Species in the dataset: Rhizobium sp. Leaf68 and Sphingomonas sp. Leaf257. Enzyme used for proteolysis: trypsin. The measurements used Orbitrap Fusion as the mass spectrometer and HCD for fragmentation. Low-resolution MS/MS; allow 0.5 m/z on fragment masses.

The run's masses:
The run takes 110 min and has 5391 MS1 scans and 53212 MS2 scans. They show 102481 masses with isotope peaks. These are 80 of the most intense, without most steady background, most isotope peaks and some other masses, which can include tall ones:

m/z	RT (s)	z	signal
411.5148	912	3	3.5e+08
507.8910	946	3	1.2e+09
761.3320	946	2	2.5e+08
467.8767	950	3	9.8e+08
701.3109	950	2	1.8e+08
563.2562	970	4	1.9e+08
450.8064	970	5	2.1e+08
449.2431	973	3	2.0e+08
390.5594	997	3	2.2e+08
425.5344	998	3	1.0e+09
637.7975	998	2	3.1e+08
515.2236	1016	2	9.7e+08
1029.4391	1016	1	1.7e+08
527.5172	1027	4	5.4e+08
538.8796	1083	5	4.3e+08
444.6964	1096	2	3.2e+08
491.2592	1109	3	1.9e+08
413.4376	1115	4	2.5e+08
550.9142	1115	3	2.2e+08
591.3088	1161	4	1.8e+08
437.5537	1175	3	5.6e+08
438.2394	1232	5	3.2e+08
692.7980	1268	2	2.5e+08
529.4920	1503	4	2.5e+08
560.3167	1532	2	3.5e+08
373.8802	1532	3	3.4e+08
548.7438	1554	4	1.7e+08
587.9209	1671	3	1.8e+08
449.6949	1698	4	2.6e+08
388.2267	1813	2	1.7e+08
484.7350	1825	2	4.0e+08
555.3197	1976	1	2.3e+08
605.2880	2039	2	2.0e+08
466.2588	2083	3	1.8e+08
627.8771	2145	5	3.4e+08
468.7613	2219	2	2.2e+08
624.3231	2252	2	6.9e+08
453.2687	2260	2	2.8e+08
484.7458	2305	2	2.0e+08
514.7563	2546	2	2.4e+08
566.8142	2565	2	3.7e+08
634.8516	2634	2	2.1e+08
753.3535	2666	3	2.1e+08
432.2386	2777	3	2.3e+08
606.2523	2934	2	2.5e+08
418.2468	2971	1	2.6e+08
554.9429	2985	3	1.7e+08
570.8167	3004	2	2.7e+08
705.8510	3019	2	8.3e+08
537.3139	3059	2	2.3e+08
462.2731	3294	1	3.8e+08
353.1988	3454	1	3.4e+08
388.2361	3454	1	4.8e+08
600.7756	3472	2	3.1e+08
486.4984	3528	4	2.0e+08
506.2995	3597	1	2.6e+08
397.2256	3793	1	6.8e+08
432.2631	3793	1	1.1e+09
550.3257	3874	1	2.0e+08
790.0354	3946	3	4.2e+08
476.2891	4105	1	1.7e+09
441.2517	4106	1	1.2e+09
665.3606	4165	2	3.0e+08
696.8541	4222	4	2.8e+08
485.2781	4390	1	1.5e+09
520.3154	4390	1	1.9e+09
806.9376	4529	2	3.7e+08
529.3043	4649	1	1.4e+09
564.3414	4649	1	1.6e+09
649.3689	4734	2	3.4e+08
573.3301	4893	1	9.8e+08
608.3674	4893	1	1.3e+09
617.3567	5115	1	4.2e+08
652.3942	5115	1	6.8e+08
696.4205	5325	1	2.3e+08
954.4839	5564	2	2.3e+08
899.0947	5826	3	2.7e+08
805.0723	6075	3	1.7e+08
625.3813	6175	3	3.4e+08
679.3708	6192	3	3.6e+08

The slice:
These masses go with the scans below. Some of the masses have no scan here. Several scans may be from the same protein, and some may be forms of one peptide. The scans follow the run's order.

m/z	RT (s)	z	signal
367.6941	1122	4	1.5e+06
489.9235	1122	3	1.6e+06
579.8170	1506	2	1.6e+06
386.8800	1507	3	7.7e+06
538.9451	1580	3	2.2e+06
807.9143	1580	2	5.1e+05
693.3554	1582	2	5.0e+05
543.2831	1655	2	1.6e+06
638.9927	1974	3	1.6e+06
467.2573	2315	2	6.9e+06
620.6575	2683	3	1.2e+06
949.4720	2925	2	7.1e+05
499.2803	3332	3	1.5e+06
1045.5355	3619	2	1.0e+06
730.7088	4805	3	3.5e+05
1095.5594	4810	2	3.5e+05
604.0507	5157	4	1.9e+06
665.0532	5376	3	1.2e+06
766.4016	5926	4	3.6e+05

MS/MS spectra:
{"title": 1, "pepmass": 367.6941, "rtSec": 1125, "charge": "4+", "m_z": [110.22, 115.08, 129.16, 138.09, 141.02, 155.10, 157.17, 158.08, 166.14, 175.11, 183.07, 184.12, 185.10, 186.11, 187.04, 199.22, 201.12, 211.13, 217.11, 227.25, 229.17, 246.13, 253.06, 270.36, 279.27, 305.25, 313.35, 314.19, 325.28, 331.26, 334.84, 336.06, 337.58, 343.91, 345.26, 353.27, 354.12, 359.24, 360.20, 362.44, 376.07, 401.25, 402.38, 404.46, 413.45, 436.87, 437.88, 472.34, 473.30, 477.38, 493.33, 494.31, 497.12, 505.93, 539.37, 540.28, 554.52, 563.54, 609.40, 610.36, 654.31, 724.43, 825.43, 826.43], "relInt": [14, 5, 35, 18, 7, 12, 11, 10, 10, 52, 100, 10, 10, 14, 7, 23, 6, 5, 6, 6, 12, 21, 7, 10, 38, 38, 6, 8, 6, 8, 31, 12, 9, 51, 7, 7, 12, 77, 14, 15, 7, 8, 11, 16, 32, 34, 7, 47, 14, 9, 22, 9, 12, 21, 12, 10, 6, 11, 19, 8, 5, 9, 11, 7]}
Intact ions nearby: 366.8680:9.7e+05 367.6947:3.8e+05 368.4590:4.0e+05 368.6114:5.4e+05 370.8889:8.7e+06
Candidate: EVNDGKTDHIIAR
Conf.: very strong
Ions assigned: {"110.22": "H immonium", "175.11": "y1", "201.12": "a2", "211.13": "b2-H2O", "229.17": "b2", "246.13": "y2", "305.25": "y5++", "359.24": "y3", "360.20": "y3 13C", "413.45": "y7++", "472.34": "y4", "473.30": "y4 13C", "477.38": "y8++", "505.93": "y9++", "563.54": "y10++", "609.40": "y5", "610.36": "y5 13C", "724.43": "y6", "825.43": "y7", "826.43": "y7 13C"}

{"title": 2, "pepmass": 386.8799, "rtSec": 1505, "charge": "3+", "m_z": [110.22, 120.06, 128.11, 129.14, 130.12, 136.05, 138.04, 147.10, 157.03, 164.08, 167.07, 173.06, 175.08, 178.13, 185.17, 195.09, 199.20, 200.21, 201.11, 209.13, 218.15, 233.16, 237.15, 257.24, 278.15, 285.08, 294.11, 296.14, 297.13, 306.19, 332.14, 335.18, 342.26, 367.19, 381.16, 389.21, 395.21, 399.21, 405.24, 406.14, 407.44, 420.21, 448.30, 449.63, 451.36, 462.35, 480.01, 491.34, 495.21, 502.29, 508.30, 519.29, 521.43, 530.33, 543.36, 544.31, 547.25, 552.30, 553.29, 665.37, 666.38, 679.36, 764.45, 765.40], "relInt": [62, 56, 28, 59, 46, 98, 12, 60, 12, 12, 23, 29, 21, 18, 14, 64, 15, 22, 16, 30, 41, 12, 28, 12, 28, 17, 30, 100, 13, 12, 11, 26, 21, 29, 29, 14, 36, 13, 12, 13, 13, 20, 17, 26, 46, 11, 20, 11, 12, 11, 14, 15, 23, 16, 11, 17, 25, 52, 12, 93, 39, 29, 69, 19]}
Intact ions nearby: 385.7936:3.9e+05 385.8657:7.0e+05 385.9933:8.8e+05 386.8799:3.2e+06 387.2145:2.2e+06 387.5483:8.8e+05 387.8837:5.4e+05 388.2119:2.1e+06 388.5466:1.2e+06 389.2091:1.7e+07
Candidate: VTGHVLGNYAK
Conf.: very strong
Ions assigned: {"110.22": "H immonium", "129.14": "y1-H2O", "136.05": "Y immonium", "147.10": "y1", "218.15": "y2", "367.19": "a4", "395.21": "b4", "451.36": "y8++", "462.35": "b9-H2O++", "480.01": "y9++", "495.21": "y4", "530.33": "y10++", "552.30": "y5", "553.29": "y5 13C", "665.37": "y6", "666.38": "y6 13C", "764.45": "y7", "765.40": "y7 13C"}

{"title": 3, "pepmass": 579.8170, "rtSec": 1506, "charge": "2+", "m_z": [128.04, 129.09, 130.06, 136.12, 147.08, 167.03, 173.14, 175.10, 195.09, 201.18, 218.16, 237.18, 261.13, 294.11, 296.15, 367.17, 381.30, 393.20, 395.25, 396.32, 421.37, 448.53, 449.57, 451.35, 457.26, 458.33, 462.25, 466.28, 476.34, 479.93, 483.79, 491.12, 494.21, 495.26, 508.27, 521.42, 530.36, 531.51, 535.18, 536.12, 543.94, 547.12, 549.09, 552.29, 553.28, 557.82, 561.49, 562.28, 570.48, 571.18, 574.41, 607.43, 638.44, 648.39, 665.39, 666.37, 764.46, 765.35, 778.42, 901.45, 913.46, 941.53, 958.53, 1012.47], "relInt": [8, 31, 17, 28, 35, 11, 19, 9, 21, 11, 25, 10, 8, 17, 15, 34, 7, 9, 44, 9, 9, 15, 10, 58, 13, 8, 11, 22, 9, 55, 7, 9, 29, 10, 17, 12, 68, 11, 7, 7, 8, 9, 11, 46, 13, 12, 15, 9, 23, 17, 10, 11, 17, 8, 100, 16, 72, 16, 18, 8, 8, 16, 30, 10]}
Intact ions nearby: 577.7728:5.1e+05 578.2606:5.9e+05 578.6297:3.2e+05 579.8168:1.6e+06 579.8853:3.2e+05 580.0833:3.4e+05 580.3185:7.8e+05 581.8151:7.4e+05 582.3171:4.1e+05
Same neutral mass as scan 2, at another charge and at about the same time. Shared peaks include that scan's y2, y4, y5, y6, y7, y8++, y9++ and y10++.
Candidate: VTGHVLGNYAK
Conf.: very strong
Ions assigned: {"129.09": "y1-H2O", "136.12": "Y immonium", "147.08": "y1", "173.14": "a2", "201.18": "b2", "218.16": "y2", "367.17": "a4", "381.30": "y3", "395.25": "b4", "396.32": "b4 13C", "451.35": "y8++", "466.28": "a5", "476.34": "b5-H2O", "479.93": "y9++", "494.21": "b5", "495.26": "y4", "530.36": "y10++", "535.18": "y5-NH3", "552.29": "y5", "553.28": "y5 13C", "607.43": "b6", "648.39": "y6-NH3", "665.39": "y6", "666.37": "y6 13C", "764.46": "y7", "765.35": "y7 13C", "778.42": "b8", "901.45": "y8", "913.46": "a9", "941.53": "b9", "958.53": "y9", "1012.47": "b10"}

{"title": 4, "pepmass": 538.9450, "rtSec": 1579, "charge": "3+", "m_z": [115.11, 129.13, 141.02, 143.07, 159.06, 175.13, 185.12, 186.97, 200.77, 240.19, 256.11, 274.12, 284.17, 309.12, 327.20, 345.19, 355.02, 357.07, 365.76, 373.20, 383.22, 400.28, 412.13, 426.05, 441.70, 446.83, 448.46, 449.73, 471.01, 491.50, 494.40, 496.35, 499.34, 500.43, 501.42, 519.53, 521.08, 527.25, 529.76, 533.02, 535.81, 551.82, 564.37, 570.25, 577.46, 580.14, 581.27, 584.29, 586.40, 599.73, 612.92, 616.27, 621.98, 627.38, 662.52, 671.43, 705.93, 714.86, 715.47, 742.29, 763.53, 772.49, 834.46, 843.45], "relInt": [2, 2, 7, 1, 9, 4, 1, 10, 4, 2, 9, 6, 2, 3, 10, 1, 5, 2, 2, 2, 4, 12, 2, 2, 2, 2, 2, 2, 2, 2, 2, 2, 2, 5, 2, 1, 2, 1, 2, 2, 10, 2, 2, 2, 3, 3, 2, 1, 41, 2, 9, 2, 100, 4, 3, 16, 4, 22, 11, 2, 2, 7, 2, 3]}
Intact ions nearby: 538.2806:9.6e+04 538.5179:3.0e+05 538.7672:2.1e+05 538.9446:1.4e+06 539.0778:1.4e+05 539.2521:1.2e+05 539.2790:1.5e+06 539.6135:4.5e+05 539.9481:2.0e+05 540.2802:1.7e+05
Candidate: ADNATAARDLAAEAVR
Conf.: very strong
Ions assigned: {"159.06": "a2", "175.13": "y1", "186.97": "b2", "256.11": "y2-H2O", "274.12": "y2", "327.20": "y3-H2O", "355.02": "b4-NH3", "535.81": "b11++", "616.27": "y6", "621.98": "y12++", "671.43": "b14++", "714.86": "y14++", "772.49": "y15++"}

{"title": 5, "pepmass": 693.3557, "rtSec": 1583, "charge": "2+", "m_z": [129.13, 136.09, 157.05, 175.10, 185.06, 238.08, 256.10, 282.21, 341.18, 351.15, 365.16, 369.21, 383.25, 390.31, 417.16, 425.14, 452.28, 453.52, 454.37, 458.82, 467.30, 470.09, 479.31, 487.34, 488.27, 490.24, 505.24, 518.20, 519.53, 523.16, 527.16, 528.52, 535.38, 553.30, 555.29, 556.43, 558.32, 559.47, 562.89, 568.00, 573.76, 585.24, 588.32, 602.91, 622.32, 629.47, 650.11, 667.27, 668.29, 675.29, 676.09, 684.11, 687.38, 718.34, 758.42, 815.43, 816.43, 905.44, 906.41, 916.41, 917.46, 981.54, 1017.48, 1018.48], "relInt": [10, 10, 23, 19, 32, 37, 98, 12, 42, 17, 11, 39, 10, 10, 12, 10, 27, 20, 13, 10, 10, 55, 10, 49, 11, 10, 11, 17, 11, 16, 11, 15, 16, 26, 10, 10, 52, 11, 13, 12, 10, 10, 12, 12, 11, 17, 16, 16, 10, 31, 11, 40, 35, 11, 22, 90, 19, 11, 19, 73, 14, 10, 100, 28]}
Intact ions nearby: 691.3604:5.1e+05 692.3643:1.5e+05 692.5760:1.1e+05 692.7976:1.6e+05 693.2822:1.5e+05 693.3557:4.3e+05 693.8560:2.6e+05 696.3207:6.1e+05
Candidate: SPALTTGAEAPSRQ
Conf.: very strong
Ions assigned: {"129.13": "y1-H2O", "157.05": "a2", "185.06": "b2", "238.08": "b3-H2O", "256.10": "b3", "341.18": "a4", "351.15": "b4-H2O", "369.21": "b4", "390.31": "y3", "452.28": "b5-H2O", "458.82": "y9++", "487.34": "y4", "488.27": "y4 13C", "553.30": "b6-H2O", "558.32": "y5", "559.47": "y5 13C", "684.11": "prec-H2O++", "687.38": "y6", "758.42": "y7", "815.43": "y8", "816.43": "y8 13C", "916.41": "y9", "917.46": "y9 13C", "1017.48": "y10", "1018.48": "y10 13C"}

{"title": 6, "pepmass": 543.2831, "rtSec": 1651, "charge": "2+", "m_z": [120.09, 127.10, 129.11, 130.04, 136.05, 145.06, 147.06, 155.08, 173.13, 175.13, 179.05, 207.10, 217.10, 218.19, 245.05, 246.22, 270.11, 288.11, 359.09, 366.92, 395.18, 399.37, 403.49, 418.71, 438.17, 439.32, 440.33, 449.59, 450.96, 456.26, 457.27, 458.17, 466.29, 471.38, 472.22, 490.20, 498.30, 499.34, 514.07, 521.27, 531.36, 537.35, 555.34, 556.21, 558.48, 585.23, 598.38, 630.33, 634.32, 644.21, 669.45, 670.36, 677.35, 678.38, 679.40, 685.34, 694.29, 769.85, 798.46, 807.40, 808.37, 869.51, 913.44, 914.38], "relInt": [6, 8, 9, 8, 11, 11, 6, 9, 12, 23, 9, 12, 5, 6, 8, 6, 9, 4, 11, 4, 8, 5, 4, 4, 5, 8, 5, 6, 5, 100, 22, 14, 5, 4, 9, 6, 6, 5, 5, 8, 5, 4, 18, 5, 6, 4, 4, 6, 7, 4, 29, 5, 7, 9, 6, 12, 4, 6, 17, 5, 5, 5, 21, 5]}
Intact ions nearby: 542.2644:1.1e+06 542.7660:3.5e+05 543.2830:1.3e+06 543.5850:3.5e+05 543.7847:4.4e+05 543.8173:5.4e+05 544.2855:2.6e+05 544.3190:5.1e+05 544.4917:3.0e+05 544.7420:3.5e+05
Candidate: ATDENVPIAR
Conf.: very strong
Ions assigned: {"145.06": "a2", "155.08": "b2-H2O", "173.13": "b2", "175.13": "y1", "270.11": "b3-H2O", "288.11": "b3", "359.09": "y3", "439.32": "y4-NH3", "456.26": "y4", "537.35": "y5-H2O", "555.34": "y5", "556.21": "y5 13C", "630.33": "b6", "669.45": "y6", "670.36": "y6 13C", "798.46": "y7", "913.44": "y8", "914.38": "y8 13C"}

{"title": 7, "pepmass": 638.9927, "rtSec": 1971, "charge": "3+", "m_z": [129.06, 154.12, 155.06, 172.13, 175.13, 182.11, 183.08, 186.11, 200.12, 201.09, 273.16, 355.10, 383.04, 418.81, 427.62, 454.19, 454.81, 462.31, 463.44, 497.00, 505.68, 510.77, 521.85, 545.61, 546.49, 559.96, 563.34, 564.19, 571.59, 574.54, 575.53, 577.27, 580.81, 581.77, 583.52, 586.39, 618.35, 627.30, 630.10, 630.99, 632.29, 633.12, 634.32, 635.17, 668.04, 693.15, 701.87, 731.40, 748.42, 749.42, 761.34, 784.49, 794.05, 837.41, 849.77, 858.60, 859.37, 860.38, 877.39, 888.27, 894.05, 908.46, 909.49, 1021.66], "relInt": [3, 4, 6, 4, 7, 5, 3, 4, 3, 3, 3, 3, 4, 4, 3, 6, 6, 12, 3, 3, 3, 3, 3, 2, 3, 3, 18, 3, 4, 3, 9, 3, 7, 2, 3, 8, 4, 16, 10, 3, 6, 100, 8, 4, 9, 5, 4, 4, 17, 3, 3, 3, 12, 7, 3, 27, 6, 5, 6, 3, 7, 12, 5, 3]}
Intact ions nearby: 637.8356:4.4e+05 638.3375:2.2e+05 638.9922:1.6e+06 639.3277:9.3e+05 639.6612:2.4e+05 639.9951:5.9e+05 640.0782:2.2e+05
Candidate: QAEALRGQALENATGTER
Conf.: very strong
Ions assigned: {"172.13": "a2", "175.13": "y1", "182.11": "b2-H2O", "200.12": "b2", "462.31": "y4", "563.34": "y5", "564.19": "y5 13C", "575.53": "b11-H2O++", "633.12": "prec-H2O+++", "634.32": "y6", "635.17": "y6 13C", "668.04": "b13-H2O++", "701.87": "y13++", "731.40": "y7-NH3", "748.42": "y7", "794.05": "y15++", "837.41": "b8-NH3", "858.60": "y16++", "877.39": "y8", "894.05": "y17++", "908.46": "b9-NH3", "909.49": "b9-NH3 13C"}

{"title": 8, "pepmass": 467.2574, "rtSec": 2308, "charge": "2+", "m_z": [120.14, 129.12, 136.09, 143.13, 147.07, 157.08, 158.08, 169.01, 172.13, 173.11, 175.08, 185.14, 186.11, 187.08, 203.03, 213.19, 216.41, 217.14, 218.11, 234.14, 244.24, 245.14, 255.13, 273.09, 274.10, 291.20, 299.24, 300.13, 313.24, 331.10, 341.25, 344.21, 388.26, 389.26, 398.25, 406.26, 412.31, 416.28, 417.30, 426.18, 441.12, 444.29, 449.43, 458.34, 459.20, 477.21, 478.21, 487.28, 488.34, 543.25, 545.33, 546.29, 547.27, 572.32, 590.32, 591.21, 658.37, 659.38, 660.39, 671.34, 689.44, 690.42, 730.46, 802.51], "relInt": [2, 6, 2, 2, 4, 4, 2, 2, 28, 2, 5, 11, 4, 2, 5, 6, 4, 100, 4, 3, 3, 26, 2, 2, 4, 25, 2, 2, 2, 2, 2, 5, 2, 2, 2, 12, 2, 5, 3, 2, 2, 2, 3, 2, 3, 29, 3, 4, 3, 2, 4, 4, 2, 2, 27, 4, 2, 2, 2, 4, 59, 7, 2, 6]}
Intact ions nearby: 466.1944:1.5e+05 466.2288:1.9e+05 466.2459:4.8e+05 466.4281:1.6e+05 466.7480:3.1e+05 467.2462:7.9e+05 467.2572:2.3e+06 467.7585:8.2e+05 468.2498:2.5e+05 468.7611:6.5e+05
Candidate: MIVIADGSK
Conf.: very strong
Ions assigned: {"129.12": "y1-H2O", "147.07": "y1", "217.14": "a2", "234.14": "y2", "245.14": "b2", "274.10": "y3-NH3", "291.20": "y3", "344.21": "b3", "406.26": "y4", "459.20": "y5-H2O", "477.21": "y5", "478.21": "y5 13C", "572.32": "y6-H2O", "590.32": "y6", "591.21": "y6 13C", "671.34": "y7-H2O", "689.44": "y7", "690.42": "y7 13C", "802.51": "y8"}

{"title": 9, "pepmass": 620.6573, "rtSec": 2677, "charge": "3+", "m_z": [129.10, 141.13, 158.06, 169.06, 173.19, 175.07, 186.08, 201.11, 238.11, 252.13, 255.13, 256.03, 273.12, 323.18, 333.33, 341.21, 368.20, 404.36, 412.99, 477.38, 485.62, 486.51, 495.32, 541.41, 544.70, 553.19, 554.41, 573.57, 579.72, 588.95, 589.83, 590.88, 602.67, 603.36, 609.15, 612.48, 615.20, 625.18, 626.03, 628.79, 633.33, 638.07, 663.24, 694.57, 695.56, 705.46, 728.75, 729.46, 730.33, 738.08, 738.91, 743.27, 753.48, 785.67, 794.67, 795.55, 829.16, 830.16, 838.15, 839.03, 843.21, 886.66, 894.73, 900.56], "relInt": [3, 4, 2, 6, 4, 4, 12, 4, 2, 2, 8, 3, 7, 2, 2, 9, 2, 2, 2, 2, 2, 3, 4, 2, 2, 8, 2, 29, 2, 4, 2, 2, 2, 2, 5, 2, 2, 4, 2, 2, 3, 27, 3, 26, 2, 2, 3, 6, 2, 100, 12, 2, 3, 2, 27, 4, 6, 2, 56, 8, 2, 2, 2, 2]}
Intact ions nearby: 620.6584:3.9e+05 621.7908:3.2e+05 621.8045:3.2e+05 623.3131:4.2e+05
Candidate: ANSLSLEGVRAENSVGTR
Conf.: very strong
Ions assigned: {"169.06": "b2-NH3", "175.07": "y1", "186.08": "b2", "255.13": "b3-H2O", "273.12": "b3", "333.33": "y3", "368.20": "b4-H2O", "495.32": "y9++", "544.70": "y10++", "553.19": "y16-H2O+++", "573.57": "y11++", "633.33": "y6", "638.07": "y12++", "694.57": "y13++", "738.08": "y14++", "794.67": "y15++", "838.15": "y16++"}

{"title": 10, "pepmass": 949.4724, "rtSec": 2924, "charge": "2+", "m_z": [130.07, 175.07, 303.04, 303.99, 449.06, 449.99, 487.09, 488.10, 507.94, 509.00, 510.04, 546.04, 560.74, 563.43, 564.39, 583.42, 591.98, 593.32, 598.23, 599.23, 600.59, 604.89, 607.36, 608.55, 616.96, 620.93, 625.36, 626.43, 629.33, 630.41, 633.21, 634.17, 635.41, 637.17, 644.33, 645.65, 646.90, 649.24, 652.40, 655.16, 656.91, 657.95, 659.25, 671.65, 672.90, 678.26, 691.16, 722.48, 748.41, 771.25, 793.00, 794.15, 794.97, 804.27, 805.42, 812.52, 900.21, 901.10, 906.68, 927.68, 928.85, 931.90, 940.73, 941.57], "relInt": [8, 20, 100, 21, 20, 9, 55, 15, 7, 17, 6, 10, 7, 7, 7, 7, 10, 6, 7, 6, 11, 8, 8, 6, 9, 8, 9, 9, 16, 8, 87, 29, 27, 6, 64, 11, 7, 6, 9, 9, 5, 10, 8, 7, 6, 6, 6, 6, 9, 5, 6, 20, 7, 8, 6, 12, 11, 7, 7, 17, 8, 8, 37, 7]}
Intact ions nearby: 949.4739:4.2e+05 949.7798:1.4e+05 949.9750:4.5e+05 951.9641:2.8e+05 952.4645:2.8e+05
Against scan 7, this peptide measures about 17.03 Da lighter. Shared peaks include scan 7's y1, y7 and y15++.
Candidate: [Gln->pyro-Glu]-QAEALRGQALENATGTER
Conf.: strong
Ions assigned: {"175.07": "y1", "633.21": "b12++", "652.40": "b6", "691.16": "b7-H2O", "748.41": "y7", "794.15": "y15++", "940.73": "prec-H2O++"}

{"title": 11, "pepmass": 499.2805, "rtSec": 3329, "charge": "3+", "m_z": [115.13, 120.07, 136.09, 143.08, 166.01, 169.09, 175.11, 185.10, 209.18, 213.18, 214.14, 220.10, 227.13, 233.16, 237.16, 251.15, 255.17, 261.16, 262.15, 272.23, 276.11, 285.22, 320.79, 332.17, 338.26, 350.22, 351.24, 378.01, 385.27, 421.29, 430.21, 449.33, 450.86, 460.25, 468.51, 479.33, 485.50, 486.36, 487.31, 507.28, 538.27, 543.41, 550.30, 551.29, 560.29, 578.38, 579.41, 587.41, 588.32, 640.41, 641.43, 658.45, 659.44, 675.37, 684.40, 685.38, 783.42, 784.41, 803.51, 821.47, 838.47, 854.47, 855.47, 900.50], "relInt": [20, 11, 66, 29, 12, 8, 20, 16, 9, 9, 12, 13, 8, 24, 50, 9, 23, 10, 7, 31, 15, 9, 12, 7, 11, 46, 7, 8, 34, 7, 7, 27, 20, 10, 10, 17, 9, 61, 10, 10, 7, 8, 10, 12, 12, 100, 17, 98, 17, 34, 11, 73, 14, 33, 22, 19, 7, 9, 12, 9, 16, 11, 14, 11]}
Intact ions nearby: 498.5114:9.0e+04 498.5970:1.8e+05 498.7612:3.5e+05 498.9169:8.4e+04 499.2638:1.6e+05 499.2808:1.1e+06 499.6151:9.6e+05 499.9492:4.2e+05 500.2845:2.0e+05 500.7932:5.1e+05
Candidate: VHIVEPYATTLPR
Conf.: very strong
Ions assigned: {"136.09": "Y immonium", "175.11": "y1", "209.18": "a2", "237.16": "b2", "255.17": "y2-NH3", "272.23": "y2", "332.17": "b3-H2O", "338.26": "b6++", "350.22": "b3", "351.24": "b3 13C", "385.27": "y3", "421.29": "a4", "449.33": "b4", "486.36": "y4", "487.31": "y4 13C", "578.38": "b5", "579.41": "b5 13C", "587.41": "y5", "588.32": "y5 13C", "658.45": "y6", "659.44": "y6 13C", "675.37": "b6", "803.51": "y7-H2O", "821.47": "y7", "838.47": "b7"}

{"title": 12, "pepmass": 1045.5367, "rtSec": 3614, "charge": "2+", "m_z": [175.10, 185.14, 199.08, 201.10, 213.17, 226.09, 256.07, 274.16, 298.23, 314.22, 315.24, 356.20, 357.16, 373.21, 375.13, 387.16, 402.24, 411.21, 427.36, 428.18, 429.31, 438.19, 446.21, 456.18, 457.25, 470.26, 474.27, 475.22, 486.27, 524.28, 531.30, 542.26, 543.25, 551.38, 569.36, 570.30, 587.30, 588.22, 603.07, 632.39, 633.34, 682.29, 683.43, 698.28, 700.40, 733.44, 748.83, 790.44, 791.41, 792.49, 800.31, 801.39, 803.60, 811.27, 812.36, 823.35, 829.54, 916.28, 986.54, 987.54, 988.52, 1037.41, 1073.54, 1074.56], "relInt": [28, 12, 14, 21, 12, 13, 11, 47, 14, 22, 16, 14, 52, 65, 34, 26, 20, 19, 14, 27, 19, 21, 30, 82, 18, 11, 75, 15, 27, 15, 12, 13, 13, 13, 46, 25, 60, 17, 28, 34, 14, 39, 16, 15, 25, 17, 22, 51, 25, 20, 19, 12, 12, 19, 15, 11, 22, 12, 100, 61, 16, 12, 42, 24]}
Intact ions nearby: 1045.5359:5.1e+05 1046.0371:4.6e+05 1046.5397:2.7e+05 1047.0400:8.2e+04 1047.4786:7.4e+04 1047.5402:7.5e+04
Candidate: no confident match

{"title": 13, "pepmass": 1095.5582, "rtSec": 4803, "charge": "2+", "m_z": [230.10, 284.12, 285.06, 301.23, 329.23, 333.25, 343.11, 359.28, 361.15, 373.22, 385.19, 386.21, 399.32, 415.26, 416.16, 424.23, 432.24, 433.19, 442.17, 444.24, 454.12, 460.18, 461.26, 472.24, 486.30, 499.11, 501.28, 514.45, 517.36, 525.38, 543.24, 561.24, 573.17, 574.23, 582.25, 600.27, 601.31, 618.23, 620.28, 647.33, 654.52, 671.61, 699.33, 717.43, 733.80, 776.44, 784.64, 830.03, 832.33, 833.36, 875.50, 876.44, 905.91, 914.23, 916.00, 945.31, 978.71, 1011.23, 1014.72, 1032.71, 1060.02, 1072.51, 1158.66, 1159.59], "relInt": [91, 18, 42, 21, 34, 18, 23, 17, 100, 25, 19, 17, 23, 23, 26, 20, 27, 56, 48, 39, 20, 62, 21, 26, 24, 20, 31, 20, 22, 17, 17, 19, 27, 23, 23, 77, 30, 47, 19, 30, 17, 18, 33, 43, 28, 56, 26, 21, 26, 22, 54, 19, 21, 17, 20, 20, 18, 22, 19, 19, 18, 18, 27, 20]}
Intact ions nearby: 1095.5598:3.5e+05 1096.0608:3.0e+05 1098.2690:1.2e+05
Candidate: TGAMVTGVDVTPSVVETINSGR
Conf.: very strong
Ions assigned: {"230.10": "b3", "333.25": "a4", "343.11": "b4-H2O", "361.15": "b4", "416.16": "y4-NH3", "432.24": "a5", "433.19": "y4", "442.17": "b5-H2O", "460.18": "b5", "461.26": "b5 13C", "543.24": "b6-H2O", "561.24": "b6", "600.27": "b7-H2O", "601.31": "b7-H2O 13C", "618.23": "b7", "647.33": "y6", "699.33": "b8-H2O", "717.43": "b8", "776.44": "y7", "832.33": "b9", "875.50": "y8", "876.44": "y8 13C", "1158.66": "y11", "1159.59": "y11 13C"}

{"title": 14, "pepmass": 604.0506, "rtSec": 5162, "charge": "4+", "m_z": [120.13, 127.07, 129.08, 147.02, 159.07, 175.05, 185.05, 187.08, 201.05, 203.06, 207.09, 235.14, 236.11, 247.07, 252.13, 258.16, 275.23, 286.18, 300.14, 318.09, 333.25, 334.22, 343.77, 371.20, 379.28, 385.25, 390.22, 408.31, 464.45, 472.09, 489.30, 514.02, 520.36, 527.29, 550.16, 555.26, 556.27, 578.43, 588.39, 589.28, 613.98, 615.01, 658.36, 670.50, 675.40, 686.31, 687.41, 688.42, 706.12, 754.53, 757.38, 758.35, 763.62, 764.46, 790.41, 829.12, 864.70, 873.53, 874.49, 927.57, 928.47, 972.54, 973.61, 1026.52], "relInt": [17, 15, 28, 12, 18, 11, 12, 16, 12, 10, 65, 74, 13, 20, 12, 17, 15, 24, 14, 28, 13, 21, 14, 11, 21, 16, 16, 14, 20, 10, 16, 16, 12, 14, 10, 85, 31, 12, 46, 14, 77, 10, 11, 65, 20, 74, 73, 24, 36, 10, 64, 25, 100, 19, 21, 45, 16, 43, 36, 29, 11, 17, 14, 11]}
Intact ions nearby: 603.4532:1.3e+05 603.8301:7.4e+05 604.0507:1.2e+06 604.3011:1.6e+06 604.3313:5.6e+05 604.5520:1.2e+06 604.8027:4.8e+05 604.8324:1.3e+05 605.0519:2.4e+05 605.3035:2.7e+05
Candidate: HNVGFMAMDAIAEVHDFGPVKK
Conf.: very strong
Ions assigned: {"120.13": "F immonium", "129.08": "y1-H2O", "147.02": "y1", "252.13": "b2", "258.16": "y2-NH3", "275.23": "y2", "343.77": "b6++", "379.28": "b7++", "390.22": "b4-H2O", "408.31": "b4", "464.45": "y8++", "514.02": "y9++", "527.29": "a5", "555.26": "b5", "556.27": "b5 13C", "578.43": "y10++", "613.98": "y11++", "658.36": "y6-NH3 or a6", "670.50": "y12++", "675.40": "y6", "686.31": "b6", "706.12": "y13++", "757.38": "b7", "758.35": "b7 13C", "763.62": "y14++", "790.41": "y7", "829.12": "y15++", "864.70": "y16++", "927.57": "y8", "928.47": "y8 13C", "1026.52": "y9"}

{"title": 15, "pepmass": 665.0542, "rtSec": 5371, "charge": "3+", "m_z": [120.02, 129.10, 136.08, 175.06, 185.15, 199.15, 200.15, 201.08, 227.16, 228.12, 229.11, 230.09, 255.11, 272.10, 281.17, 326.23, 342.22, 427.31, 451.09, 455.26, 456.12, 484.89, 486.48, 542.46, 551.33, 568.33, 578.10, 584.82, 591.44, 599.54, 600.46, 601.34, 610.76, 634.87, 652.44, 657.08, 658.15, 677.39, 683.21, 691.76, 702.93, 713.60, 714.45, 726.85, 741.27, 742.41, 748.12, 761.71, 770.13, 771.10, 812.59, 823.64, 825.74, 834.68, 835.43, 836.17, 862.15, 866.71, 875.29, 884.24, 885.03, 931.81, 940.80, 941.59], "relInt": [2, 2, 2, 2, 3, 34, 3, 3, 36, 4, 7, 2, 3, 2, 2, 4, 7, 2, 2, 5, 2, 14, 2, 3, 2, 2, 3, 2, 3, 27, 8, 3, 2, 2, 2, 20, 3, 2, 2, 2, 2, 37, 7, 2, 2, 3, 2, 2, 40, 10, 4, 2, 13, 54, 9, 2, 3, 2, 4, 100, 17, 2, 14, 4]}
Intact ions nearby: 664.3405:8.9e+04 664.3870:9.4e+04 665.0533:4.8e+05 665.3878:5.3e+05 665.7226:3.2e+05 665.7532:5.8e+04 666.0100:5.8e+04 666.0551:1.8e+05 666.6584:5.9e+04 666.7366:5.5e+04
Candidate: ILVELIDNDRVIGGITPR
Conf.: very strong
Ions assigned: {"199.15": "a2", "227.16": "b2", "255.11": "y2-NH3", "326.23": "b3", "427.31": "a4", "455.26": "b4", "456.12": "b4 13C", "484.89": "y9++", "486.48": "y4", "542.46": "y10++", "591.44": "b10++", "599.54": "y11++", "657.08": "y12++", "713.60": "y7 or y13++", "770.13": "y14++", "812.59": "y8", "825.74": "y15-H2O++", "834.68": "y15++", "884.24": "y16++", "940.80": "y17++"}

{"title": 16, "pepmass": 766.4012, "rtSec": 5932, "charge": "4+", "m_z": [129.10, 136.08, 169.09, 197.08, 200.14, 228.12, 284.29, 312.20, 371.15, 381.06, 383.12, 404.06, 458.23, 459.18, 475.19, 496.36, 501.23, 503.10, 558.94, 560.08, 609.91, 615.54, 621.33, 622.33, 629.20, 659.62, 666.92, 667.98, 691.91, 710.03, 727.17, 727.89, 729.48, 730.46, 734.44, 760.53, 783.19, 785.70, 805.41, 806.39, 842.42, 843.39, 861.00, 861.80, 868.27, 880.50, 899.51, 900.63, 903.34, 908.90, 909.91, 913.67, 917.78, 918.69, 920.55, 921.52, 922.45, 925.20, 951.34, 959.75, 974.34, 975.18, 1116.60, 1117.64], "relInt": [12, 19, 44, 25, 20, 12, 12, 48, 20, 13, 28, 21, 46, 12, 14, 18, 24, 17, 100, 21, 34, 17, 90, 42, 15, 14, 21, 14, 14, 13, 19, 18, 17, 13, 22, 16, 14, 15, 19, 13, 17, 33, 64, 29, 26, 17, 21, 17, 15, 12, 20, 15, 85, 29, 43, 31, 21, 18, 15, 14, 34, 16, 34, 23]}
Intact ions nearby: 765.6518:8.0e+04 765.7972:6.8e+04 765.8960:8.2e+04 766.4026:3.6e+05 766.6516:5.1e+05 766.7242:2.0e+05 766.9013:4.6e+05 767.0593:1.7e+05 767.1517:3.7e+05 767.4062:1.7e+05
Candidate: none found

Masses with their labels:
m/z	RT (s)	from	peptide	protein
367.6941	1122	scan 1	EVNDGKTDHIIAR	wecC
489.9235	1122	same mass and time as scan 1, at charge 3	EVNDGKTDHIIAR	wecC
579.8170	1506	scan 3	VTGHVLGNYAK	pth
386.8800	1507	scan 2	VTGHVLGNYAK	pth
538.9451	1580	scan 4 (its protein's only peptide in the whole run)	ADNATAARDLAAEAVR	Tetratricopeptide (TPR) repeat protein (A0A7W6NY32) (rests on one peptide)
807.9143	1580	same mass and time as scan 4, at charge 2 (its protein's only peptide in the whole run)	ADNATAARDLAAEAVR	Tetratricopeptide (TPR) repeat protein (A0A7W6NY32) (rests on one peptide)
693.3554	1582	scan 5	SPALTTGAEAPSRQ	TolC family outer membrane protein (A0ABU5LVM5)
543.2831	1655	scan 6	ATDENVPIAR	TolC family outer membrane protein (A0ABU5LVM5)
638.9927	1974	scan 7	QAEALRGQALENATGTER	TolC family outer membrane protein (A0ABU5LVM5)
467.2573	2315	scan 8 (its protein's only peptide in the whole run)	MIVIADGSK	rpiA (rests on one peptide)
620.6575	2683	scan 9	ANSLSLEGVRAENSVGTR	TolC family outer membrane protein (A0ABU5LVM5)
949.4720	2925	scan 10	[Gln->pyro-Glu]-QAEALRGQALENATGTER	TolC family outer membrane protein (A0ABU5LVM5)
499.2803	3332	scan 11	VHIVEPYATTLPR	wecC
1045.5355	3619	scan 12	not assigned	-
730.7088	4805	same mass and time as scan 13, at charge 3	TGAMVTGVDVTPSVVETINSGR	wecC
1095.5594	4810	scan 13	TGAMVTGVDVTPSVVETINSGR	wecC
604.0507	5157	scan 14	HNVGFMAMDAIAEVHDFGPVKK	pth
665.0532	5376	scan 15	ILVELIDNDRVIGGITPR	wecC
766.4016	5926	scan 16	not assigned	-

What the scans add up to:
- Scans 1, 11, 13 and 15: 4 peptides of UDP-N-acetyl-D-mannosamine dehydrogenase (wecC, A0ABU5LPC4, Sphingomonas sanguinis). These scans cover residues 28-49, 171-188, 295-307 and 353-365 of its 420 residues.
- Scans 2, 3 and 14: 2 peptides of Peptidyl-tRNA hydrolase (pth, A0ABU5LUA1, Sphingomonas sanguinis). These scans cover residues 19-40 and 141-151 of its 191 residues.
- Scans 5, 6, 7, 9 and 10: 4 peptides of TolC family outer membrane protein (N4G62_18240, A0ABU5LVM5, Sphingomonas sanguinis). These scans cover residues 53-62, 323-340, 369-386 and 493-506 of its 506 residues.